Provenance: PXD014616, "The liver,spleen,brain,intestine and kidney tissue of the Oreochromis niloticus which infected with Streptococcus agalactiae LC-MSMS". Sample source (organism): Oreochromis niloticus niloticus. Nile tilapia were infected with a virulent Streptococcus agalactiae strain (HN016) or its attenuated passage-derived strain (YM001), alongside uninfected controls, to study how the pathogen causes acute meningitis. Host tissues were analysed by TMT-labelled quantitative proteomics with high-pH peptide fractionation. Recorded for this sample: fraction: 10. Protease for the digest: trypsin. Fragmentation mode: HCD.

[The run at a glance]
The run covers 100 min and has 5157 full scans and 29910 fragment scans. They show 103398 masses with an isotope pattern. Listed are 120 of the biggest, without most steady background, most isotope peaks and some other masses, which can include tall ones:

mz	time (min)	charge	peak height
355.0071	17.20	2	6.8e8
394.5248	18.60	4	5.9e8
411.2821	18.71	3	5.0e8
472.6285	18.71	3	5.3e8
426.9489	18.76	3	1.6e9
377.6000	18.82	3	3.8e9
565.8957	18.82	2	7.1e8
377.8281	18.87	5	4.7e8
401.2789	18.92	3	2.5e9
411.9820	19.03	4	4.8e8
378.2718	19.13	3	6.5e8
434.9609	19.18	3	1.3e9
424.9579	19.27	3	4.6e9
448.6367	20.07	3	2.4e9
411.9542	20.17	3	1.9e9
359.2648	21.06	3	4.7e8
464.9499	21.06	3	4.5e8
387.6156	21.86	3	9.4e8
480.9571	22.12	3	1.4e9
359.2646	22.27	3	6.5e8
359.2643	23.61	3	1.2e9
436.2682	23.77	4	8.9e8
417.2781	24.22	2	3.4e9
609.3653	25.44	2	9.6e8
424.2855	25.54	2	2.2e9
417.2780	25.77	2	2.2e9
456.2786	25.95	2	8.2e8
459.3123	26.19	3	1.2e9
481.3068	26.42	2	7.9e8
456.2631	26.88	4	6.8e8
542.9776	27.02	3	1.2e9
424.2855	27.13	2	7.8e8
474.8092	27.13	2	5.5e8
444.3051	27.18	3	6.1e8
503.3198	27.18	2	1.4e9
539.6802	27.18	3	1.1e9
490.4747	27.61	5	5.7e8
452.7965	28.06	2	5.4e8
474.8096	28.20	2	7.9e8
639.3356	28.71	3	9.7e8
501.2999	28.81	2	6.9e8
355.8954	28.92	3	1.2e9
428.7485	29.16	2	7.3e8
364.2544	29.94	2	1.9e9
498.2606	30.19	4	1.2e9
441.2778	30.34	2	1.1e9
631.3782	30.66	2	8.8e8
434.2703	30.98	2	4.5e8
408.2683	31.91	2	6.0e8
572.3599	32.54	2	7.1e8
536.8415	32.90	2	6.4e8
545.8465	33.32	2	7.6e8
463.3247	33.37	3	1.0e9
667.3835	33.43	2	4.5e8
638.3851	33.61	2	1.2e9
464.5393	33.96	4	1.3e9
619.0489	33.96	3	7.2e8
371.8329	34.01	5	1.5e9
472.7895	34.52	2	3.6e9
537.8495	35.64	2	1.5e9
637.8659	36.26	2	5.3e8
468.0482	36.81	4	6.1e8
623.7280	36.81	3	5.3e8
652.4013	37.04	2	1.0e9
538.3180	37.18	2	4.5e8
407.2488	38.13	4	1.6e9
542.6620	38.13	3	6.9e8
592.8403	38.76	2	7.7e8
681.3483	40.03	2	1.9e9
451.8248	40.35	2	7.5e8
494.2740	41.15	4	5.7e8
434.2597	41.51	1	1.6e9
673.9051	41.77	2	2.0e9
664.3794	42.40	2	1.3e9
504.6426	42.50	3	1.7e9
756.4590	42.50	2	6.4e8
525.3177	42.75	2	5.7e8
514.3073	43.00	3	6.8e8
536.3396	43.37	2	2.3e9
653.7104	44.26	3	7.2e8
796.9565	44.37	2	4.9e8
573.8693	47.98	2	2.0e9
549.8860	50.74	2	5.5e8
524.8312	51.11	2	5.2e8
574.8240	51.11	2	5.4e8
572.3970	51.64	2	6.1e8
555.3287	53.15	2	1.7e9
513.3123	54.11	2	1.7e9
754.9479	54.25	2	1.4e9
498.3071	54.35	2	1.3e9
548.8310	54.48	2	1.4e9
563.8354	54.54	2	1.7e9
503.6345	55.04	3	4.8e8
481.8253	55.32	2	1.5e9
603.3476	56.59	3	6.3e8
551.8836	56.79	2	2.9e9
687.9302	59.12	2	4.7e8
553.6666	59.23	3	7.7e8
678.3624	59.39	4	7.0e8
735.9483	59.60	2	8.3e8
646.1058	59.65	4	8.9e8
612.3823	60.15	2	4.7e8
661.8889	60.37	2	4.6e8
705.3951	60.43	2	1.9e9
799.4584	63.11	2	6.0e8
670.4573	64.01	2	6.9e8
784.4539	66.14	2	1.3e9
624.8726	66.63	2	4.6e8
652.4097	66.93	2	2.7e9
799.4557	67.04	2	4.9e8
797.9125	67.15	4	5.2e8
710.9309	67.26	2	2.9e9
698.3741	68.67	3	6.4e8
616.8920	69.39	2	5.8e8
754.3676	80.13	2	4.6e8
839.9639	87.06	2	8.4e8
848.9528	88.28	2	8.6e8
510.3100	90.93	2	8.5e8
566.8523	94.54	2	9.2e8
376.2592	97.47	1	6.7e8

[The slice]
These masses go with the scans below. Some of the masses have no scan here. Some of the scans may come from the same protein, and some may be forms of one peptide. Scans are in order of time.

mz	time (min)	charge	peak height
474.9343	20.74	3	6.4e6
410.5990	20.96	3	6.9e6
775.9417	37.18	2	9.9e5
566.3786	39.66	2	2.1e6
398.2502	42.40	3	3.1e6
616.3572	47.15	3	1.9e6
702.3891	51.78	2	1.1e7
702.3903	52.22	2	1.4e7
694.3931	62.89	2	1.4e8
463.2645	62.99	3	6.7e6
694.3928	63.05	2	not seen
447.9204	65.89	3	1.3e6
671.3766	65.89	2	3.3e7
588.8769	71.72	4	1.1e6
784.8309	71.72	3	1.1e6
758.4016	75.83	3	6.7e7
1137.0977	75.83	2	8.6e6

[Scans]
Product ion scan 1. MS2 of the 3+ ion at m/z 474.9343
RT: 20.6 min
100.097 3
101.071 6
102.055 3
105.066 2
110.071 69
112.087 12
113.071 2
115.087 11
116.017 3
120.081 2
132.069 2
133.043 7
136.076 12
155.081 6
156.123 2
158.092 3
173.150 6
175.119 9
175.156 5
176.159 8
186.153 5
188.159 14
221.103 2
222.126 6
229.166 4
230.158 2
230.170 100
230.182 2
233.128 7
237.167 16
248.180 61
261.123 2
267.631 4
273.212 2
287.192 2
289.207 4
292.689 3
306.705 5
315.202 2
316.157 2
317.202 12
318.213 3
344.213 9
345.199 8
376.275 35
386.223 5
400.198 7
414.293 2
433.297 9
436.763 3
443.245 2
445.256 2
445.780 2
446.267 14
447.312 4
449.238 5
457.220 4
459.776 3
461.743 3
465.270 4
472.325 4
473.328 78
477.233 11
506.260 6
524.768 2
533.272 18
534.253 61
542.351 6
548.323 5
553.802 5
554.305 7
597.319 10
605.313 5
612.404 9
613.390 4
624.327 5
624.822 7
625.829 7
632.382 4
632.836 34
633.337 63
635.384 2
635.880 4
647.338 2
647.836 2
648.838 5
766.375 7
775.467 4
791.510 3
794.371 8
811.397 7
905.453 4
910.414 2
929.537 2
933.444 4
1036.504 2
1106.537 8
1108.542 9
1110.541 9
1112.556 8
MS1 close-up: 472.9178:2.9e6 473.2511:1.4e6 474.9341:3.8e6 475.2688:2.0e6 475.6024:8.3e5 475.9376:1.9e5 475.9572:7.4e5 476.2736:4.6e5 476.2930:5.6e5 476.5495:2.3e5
Peak identities:
376.28	y1 +K(tmt)
473.33	y2 +P
237.17	y2(2+)
553.80	y7(2+)
317.20	b1 +(tmt)-S
477.23	b2 +C(cam)
534.25	b3 +G
794.37	b5 +PY
612.40	y3-17
306.71	y3-17(2+)
775.47	y4-17
436.76	y5-17(2+)
929.54	y6-17
465.27	y6-17(2+)
933.44	b6-17
289.21	a1
449.24	a2
506.26	a3
766.38	a5
112.09	R-17 immonium
133.04	C(cam) immonium
136.08	Y immonium
230.17	cleaved tag
554.31	y7(2+) 13C
Match: (tmt)-SC(cam)GPYRPK(tmt)
Certainty: 99%

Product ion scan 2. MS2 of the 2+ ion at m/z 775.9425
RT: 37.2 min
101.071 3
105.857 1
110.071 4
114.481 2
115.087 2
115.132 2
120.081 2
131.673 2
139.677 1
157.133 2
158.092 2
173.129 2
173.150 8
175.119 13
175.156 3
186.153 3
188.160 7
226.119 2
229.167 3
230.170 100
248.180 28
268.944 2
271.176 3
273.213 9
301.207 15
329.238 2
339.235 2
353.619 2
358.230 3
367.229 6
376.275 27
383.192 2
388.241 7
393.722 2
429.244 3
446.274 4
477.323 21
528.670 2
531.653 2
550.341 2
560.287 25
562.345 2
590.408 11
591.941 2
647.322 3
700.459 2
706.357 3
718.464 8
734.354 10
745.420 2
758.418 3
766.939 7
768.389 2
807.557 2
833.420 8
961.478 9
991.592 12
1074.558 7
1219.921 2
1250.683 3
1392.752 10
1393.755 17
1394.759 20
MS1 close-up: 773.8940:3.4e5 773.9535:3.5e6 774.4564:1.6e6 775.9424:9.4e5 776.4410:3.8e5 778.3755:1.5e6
Peak identities:
376.28	y1 +K(tmt)
477.32	y2 +T
590.41	y3 +L
718.46	y4 +Q
991.59	y7 +SSV
1250.68	y10 +SGD
301.21	b1 +(tmt)-A
388.24	b2 +S
560.29	b4 +GD
647.32	b5 +S
734.35	b6 +S
833.42	b7 +V
961.48	b8 +Q
1074.56	b9 +L
700.46	y4-18
273.21	a1
706.36	a6
766.94	precursor-18(2+)
101.07	Q immonium
230.17	cleaved tag
Match: (tmt)-ASGDSSVQLTK(tmt)
Certainty: 99%

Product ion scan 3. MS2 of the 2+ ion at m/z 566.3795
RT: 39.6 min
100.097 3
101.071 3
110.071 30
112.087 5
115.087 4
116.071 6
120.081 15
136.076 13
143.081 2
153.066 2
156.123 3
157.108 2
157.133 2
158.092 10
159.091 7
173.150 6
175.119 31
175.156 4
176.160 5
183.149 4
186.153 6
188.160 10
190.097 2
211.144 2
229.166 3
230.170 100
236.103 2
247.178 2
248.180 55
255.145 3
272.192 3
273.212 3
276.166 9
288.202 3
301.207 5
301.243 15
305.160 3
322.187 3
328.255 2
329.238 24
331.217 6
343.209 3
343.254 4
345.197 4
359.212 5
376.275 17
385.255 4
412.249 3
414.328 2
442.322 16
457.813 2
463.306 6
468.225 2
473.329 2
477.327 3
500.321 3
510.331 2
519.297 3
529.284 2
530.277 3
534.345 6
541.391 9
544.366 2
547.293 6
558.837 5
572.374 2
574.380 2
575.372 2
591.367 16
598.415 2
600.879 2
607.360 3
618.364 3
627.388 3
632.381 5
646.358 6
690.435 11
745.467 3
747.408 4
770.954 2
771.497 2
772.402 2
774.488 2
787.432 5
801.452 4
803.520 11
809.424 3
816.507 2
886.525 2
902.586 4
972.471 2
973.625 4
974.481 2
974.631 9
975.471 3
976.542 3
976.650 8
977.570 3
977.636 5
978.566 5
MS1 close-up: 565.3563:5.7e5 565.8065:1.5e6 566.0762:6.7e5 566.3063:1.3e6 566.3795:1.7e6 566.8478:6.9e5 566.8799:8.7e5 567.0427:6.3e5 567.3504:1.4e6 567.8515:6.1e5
Peak identities:
376.28	y1 +K(tmt)
477.33	y2 +T
534.35	y3 +G
591.37	y4 +G
690.44	y5 +V
803.52	y6 +L
329.24	b1 +(tmt)-V
442.32	b2 +L
541.39	b3 +V
598.42	b4 +G
301.24	a1
414.33	a2
230.17	cleaved tag
Match: (tmt)-VLVGGTK(tmt)
Certainty: 85%

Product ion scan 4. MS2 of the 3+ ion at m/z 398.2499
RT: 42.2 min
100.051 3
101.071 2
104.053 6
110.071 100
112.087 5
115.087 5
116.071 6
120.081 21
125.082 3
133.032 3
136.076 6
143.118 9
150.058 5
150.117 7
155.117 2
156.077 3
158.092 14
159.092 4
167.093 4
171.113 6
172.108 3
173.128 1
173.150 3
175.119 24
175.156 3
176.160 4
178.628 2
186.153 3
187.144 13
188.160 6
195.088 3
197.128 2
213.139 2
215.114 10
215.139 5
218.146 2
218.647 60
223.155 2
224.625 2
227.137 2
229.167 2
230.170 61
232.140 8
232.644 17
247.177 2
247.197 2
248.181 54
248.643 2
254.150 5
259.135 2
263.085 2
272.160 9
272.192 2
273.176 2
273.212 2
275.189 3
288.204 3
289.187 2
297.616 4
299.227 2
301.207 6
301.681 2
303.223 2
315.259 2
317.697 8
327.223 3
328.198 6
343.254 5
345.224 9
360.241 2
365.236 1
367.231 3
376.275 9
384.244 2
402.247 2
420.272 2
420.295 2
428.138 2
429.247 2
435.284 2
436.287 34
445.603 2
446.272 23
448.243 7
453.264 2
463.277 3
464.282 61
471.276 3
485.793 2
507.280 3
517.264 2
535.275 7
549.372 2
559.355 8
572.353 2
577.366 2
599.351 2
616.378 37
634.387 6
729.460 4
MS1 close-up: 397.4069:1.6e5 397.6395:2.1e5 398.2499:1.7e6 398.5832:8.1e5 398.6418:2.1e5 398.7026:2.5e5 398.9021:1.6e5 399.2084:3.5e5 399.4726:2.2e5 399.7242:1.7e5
Peak identities:
175.12	y1 +R
232.14	y2 +G
345.22	y3 +L
446.27	y4 +T
559.36	y5 +I
616.38	y6 +G
729.46	y7 +I
365.24	y7(2+)
327.22	b1 +(tmt)-P
464.28	b2 +H
232.64	b2(2+)
577.37	b3 +I
289.19	b3(2+)
634.39	b4 +G
317.70	b4(2+)
158.09	y1-17
215.11	y2-17
328.20	y3-17
429.25	y4-17
599.35	y6-17
299.23	a1
436.29	a2
549.37	a3
143.12	internal-IG-28
171.11	internal-IG
187.14	internal-IT-28
197.13	internal-IT-18
215.14	internal-IT
254.15	internal-GIT-18
272.16	internal-GIT
110.07	H immonium
112.09	R-17 immonium
230.17	cleaved tag
Match: (tmt)-PHIGITLGR
Certainty: 99%

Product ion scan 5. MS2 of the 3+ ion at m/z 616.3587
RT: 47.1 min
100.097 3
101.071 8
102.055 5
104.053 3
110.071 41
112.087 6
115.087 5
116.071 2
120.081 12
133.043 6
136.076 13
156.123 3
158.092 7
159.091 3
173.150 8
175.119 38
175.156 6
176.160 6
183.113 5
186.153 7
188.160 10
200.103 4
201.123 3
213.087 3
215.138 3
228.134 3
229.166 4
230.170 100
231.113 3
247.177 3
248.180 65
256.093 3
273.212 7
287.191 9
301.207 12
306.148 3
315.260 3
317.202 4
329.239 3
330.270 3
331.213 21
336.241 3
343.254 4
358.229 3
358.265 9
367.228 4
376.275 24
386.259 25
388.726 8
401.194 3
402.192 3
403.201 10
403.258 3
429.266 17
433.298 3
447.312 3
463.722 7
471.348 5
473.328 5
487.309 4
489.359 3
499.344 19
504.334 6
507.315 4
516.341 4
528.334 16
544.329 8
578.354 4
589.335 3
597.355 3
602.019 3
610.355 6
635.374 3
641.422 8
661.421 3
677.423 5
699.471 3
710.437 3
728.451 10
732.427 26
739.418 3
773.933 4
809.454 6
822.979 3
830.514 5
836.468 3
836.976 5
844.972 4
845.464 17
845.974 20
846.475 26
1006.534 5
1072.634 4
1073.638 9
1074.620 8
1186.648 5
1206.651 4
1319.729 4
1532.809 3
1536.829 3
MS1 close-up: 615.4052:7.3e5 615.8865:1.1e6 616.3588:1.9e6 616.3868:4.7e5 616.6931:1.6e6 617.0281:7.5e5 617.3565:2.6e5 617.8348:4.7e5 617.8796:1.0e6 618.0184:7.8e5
Peak identities:
175.12	y1 +R
661.42	y3 +K(tmt)E
331.21	y3(2+)
388.73	y4(2+) +D
1006.53	y6 +TE
1206.65	y8 +SL
1319.73	y9 +L
773.93	y11(2+) +QV
301.21	b1 +(tmt)-A
429.27	b2 +Q
528.33	b3 +V
641.42	b4 +L
728.45	b5 +S
1186.65	b9
836.98	b11(2+) +K(tmt)E
158.09	y1-17
710.44	b5-18
273.21	a1
610.36	precursor-18(3+)
101.07	Q immonium
102.06	E immonium
112.09	R-17 immonium
230.17	cleaved tag
Match: (tmt)-AQVLSLTEDK(tmt)ER
Certainty: 99%

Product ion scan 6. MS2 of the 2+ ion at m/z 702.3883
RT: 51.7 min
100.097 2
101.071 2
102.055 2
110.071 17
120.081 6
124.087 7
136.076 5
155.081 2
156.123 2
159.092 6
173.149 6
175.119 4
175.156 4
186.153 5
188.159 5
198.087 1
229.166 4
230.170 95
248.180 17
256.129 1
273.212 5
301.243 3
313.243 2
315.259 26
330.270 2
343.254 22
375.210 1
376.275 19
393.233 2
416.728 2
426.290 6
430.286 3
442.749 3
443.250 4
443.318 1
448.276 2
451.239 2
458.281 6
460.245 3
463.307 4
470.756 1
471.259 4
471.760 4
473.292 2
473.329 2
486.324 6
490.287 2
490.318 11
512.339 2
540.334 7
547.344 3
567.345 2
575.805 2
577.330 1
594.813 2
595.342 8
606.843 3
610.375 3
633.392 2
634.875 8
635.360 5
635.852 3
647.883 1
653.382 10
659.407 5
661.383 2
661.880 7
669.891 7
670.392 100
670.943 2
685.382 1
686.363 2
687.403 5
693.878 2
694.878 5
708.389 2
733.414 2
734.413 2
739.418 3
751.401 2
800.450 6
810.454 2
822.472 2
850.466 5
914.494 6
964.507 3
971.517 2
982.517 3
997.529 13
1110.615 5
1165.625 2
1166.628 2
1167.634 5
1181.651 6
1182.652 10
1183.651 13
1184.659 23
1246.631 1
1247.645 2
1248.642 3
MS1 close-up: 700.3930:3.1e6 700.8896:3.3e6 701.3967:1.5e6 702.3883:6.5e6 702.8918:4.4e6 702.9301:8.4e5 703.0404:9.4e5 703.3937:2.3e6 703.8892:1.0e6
Peak identities:
376.28	y1 +K(tmt)
490.32	y2 +N
653.38	y3 +Y
800.45	y4 +F
914.49	y5 +N
343.25	b1 +(tmt)-L
490.29	b2 +M(ox)
751.40	b4 +NF
473.29	y2-17
997.53	y6-64
426.29	b2-64
540.33	b3-64
687.40	b4-64
850.47	b5-64
964.51	b6-64
315.26	a1
670.39	precursor-64(2+)
693.88	precursor-17(2+)
120.08	F immonium
136.08	Y immonium
230.17	cleaved tag
Match: (tmt)-LM(ox)NFYNK(tmt)
Certainty: 99%

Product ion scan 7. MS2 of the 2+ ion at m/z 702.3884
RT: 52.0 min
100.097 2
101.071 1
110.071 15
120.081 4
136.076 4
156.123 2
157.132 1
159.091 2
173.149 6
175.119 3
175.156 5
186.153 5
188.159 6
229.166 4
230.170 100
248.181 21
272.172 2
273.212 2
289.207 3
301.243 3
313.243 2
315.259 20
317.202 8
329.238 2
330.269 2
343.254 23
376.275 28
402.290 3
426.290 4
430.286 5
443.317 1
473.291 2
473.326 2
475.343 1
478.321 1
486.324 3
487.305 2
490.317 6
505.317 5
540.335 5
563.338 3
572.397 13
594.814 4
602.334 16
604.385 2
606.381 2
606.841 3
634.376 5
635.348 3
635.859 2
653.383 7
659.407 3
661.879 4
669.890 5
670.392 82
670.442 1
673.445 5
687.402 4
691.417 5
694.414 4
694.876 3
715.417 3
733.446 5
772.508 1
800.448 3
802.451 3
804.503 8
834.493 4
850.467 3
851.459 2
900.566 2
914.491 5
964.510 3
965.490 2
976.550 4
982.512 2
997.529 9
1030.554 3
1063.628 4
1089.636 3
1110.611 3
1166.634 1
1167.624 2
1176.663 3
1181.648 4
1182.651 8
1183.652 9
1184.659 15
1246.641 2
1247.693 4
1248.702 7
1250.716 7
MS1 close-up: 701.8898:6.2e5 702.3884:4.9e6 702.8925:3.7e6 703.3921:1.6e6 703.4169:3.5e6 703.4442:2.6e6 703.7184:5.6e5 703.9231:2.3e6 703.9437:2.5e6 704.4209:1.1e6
Same precursor as scan 6 and at about the same time. Recurring here: that scan's b1, y1, y2, y3, y4 and y5.
Peak identities:
376.28	y1 +K(tmt)
490.32	y2 +N
653.38	y3 +Y
800.45	y4 +F
914.49	y5 +N
343.25	b1 +(tmt)-L
473.29	y2-17
997.53	y6-64
426.29	b2-64
540.34	b3-64
687.40	b4-64
850.47	b5-64
964.51	b6-64
315.26	a1
670.39	precursor-64(2+)
120.08	F immonium
136.08	Y immonium
230.17	cleaved tag
Match: (tmt)-LM(ox)NFYNK(tmt)
Certainty: 99%

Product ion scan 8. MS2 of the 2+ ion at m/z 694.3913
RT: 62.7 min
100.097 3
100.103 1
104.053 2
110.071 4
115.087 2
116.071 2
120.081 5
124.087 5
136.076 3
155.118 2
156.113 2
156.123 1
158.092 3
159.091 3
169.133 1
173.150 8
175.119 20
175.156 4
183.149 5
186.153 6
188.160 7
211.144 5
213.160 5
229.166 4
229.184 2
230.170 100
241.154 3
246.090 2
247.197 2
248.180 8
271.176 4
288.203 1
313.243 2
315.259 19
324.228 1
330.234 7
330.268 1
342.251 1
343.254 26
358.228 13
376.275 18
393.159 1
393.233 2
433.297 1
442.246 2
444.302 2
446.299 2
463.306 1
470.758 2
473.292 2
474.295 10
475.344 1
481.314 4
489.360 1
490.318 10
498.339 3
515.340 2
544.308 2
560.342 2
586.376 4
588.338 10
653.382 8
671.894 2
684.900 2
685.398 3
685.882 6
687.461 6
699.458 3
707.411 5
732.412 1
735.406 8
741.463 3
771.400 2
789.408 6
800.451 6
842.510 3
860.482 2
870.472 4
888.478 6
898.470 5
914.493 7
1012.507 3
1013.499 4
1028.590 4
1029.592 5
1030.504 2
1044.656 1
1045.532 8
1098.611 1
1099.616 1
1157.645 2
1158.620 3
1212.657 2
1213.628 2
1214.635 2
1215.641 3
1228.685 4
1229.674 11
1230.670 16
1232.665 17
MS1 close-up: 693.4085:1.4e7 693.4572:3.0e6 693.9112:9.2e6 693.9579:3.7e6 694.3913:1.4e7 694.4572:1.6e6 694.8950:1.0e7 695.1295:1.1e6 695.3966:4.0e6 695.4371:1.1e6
Against scan 6, this peptide measures about 15.99 Da lighter. Recurring here: that scan's b1, y1, y2, y3, y4 and y5. Moved by the same mass: that scan's b2 to 474.30, b4 to 735.41.
Peak identities:
376.28	y1 +K(tmt)
490.32	y2 +N
653.38	y3 +Y
800.45	y4 +F
914.49	y5 +N
1045.53	y6 +M
343.25	b1 +(tmt)-L
474.30	b2 +M
588.34	b3 +N
735.41	b4 +F
898.47	b5 +Y
1012.51	b6 +N
473.29	y2-17
315.26	a1
446.30	a2
560.34	a3
707.41	a4
870.47	a5
685.88	precursor-17(2+)
393.16	internal-MNF
104.05	M immonium
120.08	F immonium
136.08	Y immonium
230.17	cleaved tag
Match: (tmt)-LMNFYNK(tmt)
Certainty: 99%
Likely interfering peptide: (tmt)-ITAALPTIK(tmt)/2 at m/z 693.46, with b2 444.30, y2 489.36, b3 515.34, b4 586.38, y4 687.46, b5 699.46

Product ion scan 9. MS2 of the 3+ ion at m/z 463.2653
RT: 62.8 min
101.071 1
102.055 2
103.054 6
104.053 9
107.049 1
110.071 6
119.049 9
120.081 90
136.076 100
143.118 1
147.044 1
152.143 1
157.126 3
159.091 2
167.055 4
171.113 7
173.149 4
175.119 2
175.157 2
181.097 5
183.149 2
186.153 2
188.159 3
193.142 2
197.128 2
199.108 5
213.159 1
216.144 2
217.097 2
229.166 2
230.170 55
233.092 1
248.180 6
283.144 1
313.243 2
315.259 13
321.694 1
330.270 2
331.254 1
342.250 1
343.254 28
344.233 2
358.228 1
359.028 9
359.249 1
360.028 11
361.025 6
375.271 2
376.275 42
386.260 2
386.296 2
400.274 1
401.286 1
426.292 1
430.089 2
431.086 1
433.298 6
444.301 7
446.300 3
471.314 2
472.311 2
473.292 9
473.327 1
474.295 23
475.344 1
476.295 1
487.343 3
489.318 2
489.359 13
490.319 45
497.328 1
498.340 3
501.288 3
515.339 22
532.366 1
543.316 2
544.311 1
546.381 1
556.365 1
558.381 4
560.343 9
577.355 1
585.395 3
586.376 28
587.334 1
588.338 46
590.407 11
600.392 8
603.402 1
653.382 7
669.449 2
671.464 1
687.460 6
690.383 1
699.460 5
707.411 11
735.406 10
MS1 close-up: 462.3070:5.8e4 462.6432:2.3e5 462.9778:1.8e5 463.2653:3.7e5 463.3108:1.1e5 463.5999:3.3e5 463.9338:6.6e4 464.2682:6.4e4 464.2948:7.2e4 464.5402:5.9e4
The same neutral mass as scan 8, in a different charge state and at about the same time. Shared peaks include scan 8's b1, b2, b3, b4, y1, y2 and y3.
Peak identities:
376.28	y1 +K(tmt)
490.32	y2 +N
653.38	y3 +Y
343.25	b1 +(tmt)-L
474.30	b2 +M
588.34	b3 +N
735.41	b4 +F
359.25	y1-17
472.31	y2-18
473.29	y2-17
315.26	a1
446.30	a2
560.34	a3
707.41	a4
104.05	M immonium
120.08	F immonium
136.08	Y immonium
230.17	cleaved tag
Match: (tmt)-LMNFYNK(tmt)
Certainty: 95%

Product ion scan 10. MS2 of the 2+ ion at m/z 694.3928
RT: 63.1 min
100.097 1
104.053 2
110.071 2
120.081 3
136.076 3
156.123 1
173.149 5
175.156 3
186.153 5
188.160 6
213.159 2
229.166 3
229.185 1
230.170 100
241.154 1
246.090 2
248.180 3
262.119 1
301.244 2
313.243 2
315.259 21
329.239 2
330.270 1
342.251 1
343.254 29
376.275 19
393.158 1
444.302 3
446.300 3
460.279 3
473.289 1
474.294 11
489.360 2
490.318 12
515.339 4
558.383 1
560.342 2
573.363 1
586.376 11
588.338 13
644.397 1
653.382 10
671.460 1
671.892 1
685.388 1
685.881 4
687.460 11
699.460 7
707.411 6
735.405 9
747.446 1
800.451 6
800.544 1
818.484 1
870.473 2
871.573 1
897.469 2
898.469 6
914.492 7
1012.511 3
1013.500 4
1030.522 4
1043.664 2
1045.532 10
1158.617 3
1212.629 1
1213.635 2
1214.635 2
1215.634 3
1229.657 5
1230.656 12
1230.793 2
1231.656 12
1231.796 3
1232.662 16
The same precursor as scan 8 and at about the same time. Recurring here: that scan's b5, b6, y1, y2, y3, y4, y5 and y6.
Peak identities:
376.28	y1 +K(tmt)
490.32	y2 +N
653.38	y3 +Y
800.45	y4 +F
914.49	y5 +N
1045.53	y6 +M
343.25	b1 +(tmt)-L
474.29	b2 +M
588.34	b3 +N
735.41	b4 +F
898.47	b5 +Y
1012.51	b6 +N
473.29	y2-17
897.47	y5-17
315.26	a1
446.30	a2
560.34	a3
707.41	a4
870.47	a5
685.39	precursor-18(2+)
685.88	precursor-17(2+)
393.16	internal-MNF
104.05	M immonium
120.08	F immonium
136.08	Y immonium
230.17	cleaved tag
Match: (tmt)-LMNFYNK(tmt)
Certainty: 99%
Likely interfering peptide: (tmt)-ITAALPTIK(tmt)/2 at m/z 693.46, with b2 444.30, y2 489.36, b3 515.34, b4 586.38, y4 687.46, b5 699.46, y5 800.54, y8 1043.66

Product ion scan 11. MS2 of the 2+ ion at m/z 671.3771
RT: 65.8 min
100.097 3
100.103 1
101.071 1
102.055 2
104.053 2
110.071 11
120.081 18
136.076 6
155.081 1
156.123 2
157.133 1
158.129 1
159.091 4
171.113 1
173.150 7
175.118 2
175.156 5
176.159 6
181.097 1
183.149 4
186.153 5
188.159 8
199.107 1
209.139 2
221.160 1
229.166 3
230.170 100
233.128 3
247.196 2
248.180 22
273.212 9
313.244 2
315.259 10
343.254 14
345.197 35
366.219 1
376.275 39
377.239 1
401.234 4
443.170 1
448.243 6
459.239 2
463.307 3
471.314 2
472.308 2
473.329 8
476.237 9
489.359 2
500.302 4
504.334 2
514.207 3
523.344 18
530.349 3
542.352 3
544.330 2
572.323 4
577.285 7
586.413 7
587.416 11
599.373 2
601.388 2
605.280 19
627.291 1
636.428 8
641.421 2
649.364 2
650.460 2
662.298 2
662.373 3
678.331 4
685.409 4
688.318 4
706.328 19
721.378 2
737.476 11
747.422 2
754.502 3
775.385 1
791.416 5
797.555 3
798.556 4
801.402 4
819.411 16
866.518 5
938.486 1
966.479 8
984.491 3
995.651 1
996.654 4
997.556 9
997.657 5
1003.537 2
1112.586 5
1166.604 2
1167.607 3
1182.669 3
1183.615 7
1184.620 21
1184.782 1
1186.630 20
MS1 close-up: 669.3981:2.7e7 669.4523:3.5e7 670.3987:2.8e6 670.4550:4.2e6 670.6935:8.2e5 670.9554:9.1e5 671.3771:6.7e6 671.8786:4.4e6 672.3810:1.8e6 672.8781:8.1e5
Peak identities:
376.28	y1 +K(tmt)
523.34	y2 +F
636.43	y3 +L
737.48	y4 +T
866.52	y5 +E
997.56	y6 +M
345.20	b1 +(tmt)-D
476.24	b2 +M
605.28	b3 +E
706.33	b4 +T
819.41	b5 +L
966.48	b6 +F
688.32	b4-18
801.40	b5-18
448.24	a2
577.29	a3
678.33	a4
791.42	a5
938.49	a6
662.37	precursor-18(2+)
102.06	E immonium
104.05	M immonium
120.08	F immonium
230.17	cleaved tag
Match: (tmt)-DMETLFK(tmt)
Certainty: 99%

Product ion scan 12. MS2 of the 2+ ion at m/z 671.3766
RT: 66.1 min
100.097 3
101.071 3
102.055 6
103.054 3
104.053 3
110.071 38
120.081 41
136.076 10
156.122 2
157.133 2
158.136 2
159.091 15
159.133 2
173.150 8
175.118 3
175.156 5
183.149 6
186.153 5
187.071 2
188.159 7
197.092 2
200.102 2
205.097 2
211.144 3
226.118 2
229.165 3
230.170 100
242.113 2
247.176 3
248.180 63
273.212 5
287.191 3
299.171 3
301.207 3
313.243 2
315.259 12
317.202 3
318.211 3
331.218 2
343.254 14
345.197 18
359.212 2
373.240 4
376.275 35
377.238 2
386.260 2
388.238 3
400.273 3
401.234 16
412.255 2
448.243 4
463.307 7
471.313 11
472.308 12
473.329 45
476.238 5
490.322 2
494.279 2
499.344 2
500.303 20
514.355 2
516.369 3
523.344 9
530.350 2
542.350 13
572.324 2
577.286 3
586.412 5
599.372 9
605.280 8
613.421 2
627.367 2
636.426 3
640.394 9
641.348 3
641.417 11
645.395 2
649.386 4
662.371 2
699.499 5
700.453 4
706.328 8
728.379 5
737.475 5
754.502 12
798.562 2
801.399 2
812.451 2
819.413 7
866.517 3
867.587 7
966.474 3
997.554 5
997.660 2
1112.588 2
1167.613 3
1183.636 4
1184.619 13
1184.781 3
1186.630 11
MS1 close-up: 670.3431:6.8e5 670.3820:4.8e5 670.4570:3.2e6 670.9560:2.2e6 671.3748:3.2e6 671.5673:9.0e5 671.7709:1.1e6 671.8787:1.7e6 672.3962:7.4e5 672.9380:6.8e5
The same precursor as scan 11 and at about the same time. Shared peaks include scan 11's b5, b6, y1, y2, y3, y4, y5 and y6.
Peak identities:
376.28	y1 +K(tmt)
523.34	y2 +F
636.43	y3 +L
737.48	y4 +T
866.52	y5 +E
997.55	y6 +M
345.20	b1 +(tmt)-D
476.24	b2 +M
605.28	b3 +E
706.33	b4 +T
819.41	b5 +L
966.47	b6 +F
801.40	b5-18
317.20	a1
448.24	a2
577.29	a3
662.37	precursor-18(2+)
102.06	E immonium
104.05	M immonium
120.08	F immonium
230.17	cleaved tag
Match: (tmt)-DMETLFK(tmt)
Certainty: 99%

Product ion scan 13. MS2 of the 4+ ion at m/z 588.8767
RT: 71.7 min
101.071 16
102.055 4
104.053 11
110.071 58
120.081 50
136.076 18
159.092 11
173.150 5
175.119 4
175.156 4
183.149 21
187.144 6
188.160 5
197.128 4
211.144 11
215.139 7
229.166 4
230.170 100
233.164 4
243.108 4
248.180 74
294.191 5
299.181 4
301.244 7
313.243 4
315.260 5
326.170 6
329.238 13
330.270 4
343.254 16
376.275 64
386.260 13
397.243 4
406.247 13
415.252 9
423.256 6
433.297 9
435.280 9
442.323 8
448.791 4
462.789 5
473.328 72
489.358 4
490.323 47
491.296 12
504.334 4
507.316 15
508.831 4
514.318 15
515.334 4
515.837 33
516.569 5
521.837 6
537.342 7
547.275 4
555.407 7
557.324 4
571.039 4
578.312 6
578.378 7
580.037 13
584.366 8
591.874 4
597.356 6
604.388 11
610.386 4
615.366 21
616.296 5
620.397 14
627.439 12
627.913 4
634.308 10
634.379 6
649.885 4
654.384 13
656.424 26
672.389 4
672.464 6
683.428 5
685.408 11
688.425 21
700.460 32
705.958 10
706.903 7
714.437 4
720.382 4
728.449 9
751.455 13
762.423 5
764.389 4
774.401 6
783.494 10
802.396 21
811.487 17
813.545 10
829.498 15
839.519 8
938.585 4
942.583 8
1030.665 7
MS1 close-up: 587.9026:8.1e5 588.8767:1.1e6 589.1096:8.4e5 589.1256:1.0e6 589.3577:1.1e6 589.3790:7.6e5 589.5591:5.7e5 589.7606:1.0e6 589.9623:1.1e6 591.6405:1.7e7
Peak identities:
376.28	y1 +K(tmt)
473.33	y2 +P
685.41	y4 +PD
521.84	y5(2+) +K(tmt)
578.38	y6(2+) +I
627.91	y7(2+) +V
656.42	y8(2+) +G
705.96	y9(2+) +V
329.24	b1 +(tmt)-V
386.26	b2 +G
514.32	b3 +Q
615.37	b4 +T
728.45	b5 +L
829.50	b6 +T
942.58	b7 +L
597.36	b4-18
811.49	b6-18
301.24	a1
700.46	a5
627.44	internal-GVIK(tmt)
683.43	internal-IK(tmt)PD
101.07	Q immonium
230.17	cleaved tag
Match: (tmt)-VGQTLTLVGVIK(tmt)PDPK(tmt)
Certainty: 99%

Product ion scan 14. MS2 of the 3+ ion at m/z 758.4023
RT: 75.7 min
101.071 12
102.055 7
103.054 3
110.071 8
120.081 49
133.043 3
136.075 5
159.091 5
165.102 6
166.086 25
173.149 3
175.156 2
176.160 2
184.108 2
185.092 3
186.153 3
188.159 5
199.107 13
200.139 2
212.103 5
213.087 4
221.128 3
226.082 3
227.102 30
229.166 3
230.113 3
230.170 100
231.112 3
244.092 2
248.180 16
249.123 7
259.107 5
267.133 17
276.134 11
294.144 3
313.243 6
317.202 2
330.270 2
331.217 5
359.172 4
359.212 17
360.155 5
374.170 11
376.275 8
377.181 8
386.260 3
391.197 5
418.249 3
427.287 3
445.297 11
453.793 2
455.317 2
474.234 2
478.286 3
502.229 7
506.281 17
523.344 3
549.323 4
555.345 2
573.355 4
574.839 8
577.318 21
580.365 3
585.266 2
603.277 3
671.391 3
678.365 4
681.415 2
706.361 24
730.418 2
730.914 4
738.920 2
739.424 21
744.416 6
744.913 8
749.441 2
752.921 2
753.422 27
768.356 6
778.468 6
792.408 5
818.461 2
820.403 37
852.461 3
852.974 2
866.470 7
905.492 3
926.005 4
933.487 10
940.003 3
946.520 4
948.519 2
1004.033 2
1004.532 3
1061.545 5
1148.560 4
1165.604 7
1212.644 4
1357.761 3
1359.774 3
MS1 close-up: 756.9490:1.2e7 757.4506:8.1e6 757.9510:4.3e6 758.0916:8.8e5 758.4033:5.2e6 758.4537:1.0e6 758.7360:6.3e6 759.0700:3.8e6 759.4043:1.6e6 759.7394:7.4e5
Peak identities:
166.09	y1 +F
267.13	y2 +T
768.36	y6
1212.64	y8 +SK(tmt)
359.21	b1 +(tmt)-E
506.28	b2 +F
577.32	b3 +A
706.36	b4 +E
820.40	b5 +N
933.49	b6 +L
1061.55	b7 +Q
753.42	b9(2+) +SK(tmt)
866.47	b11(2+) +PE
940.00	b12(2+) +F
1004.03	b13(2+) +Q
249.12	y2-18
377.18	y3-18
744.42	b9-18(2+)
744.91	b9-17(2+)
331.22	a1
478.29	a2
549.32	a3
678.37	a4
792.41	a5
905.49	a6
199.11	internal-PE-28
212.10	internal-QT-18
226.08	internal-EN-18
227.10	internal-PE
230.11	internal-QT
244.09	internal-EN
276.13	internal-FQ
374.17	internal-PEF
427.29	internal-SK(tmt)-18
445.30	internal-SK(tmt)
455.32	internal-K(tmt)P
502.23	internal-PEFQ
555.35	internal-QSK(tmt)-18
573.36	internal-QSK(tmt)
603.28	internal-PEFQT
671.39	internal-SK(tmt)PE
101.07	Q immonium
102.06	E immonium
120.08	F immonium
230.17	cleaved tag
1004.53	b13(2+) 13C
Match: (tmt)-EFAENLQSK(tmt)PEFQTF
Certainty: 99%

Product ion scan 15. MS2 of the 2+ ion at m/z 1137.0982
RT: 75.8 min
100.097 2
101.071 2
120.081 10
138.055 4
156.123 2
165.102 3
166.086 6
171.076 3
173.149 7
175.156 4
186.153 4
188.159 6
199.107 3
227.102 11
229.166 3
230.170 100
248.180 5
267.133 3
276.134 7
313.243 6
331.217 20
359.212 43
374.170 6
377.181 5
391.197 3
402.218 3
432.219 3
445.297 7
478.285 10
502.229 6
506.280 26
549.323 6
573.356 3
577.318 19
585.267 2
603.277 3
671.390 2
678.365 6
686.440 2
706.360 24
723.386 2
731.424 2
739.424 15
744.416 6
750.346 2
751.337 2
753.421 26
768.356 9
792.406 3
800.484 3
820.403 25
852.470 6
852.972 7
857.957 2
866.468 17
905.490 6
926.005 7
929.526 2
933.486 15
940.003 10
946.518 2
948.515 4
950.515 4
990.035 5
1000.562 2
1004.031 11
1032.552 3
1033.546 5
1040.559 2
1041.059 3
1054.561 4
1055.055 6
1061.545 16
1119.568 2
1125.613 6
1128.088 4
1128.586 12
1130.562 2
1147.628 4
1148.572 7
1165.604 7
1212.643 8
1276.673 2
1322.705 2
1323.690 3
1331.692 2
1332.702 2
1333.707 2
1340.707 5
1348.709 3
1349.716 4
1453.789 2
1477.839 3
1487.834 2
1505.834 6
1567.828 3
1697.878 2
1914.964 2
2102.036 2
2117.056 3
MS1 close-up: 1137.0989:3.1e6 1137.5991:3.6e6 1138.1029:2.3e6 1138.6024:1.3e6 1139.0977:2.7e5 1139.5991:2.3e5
Same neutral mass as scan 14, at another charge and at about the same time. Shared peaks include that scan's b9(2+), b11(2+), b12(2+), b13(2+), y1, y2, y6 and y8.
Peak identities:
166.09	y1 +F
267.13	y2 +T
768.36	y6
1125.61	y7 +K(tmt)
1212.64	y8 +S
1340.71	y9 +Q
1453.79	y10 +L
1567.83	y11 +N
1914.96	y14 +FAE
359.21	b1 +(tmt)-E
506.28	b2 +F
577.32	b3 +A
706.36	b4 +E
820.40	b5 +N
933.49	b6 +L
1061.55	b7 +Q
1148.57	b8 +S
1505.83	b9 +K(tmt)
753.42	b9(2+)
866.47	b11(2+) +PE
940.00	b12(2+) +F
1004.03	b13(2+) +Q
1054.56	b14(2+) +T
377.18	y3-18
750.35	y6-18
1130.56	b8-18
1487.83	b9-18
744.42	b9-18(2+)
857.96	b11-17(2+)
331.22	a1
478.29	a2
549.32	a3
678.37	a4
792.41	a5
905.49	a6
1033.55	a7
1477.84	a9
1128.09	precursor-18(2+)
1128.59	precursor-17(2+)
199.11	internal-PE-28
227.10	internal-PE
276.13	internal-FQ
374.17	internal-PEF
445.30	internal-SK(tmt)
502.23	internal-PEFQ
573.36	internal-QSK(tmt)
603.28	internal-PEFQT
671.39	internal-SK(tmt)PE
686.44	internal-LQSK(tmt)
731.42	internal-K(tmt)PEF
101.07	Q immonium
120.08	F immonium
230.17	cleaved tag
1055.06	b14(2+) 13C
Match: (tmt)-EFAENLQSK(tmt)PEFQTF
Certainty: 99%

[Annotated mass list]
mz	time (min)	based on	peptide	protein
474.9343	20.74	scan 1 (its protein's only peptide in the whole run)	(tmt)-SC(cam)GPYRPK(tmt)	AGA (rests on one peptide)
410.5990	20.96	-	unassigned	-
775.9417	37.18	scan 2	(tmt)-ASGDSSVQLTK(tmt)	CLIP1
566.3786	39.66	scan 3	(tmt)-VLVGGTK(tmt)	CLIP1
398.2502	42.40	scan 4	(tmt)-PHIGITLGR	apoa2
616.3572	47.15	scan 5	(tmt)-AQVLSLTEDK(tmt)ER	CLIP1
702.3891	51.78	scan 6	(tmt)-LM(ox)NFYNK(tmt)	apoa2
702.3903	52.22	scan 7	(tmt)-LM(ox)NFYNK(tmt)	apoa2
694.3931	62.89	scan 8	(tmt)-LMNFYNK(tmt)	apoa2
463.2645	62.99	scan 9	(tmt)-LMNFYNK(tmt)	apoa2
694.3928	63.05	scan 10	(tmt)-LMNFYNK(tmt)	apoa2
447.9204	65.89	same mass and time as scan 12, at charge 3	(tmt)-DMETLFK(tmt)	EFHD2
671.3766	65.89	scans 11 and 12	(tmt)-DMETLFK(tmt)	EFHD2
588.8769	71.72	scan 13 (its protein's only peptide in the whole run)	(tmt)-VGQTLTLVGVIK(tmt)PDPK(tmt)	Galectin (I3J179) (rests on one peptide)
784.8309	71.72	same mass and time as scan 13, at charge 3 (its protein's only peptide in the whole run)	(tmt)-VGQTLTLVGVIK(tmt)PDPK(tmt)	Galectin (I3J179) (rests on one peptide)
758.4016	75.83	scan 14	(tmt)-EFAENLQSK(tmt)PEFQTF	apoa2
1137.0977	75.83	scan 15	(tmt)-EFAENLQSK(tmt)PEFQTF	apoa2

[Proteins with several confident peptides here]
- Scans 2, 3 and 5: 3 peptides of CAP-Gly domain containing linker protein 1 (CLIP1, I3K6E2). These scans cover residues 217-223, 680-691 and 906-916 of its 1414 residues.
- Scans 4, 6, 7, 8, 9, 10, 14 and 15: 3 peptides of Apolipoprotein A-II (apoa2, I3KGV0). These scans cover residues 54-60, 83-97 and 129-137 of its 153 residues.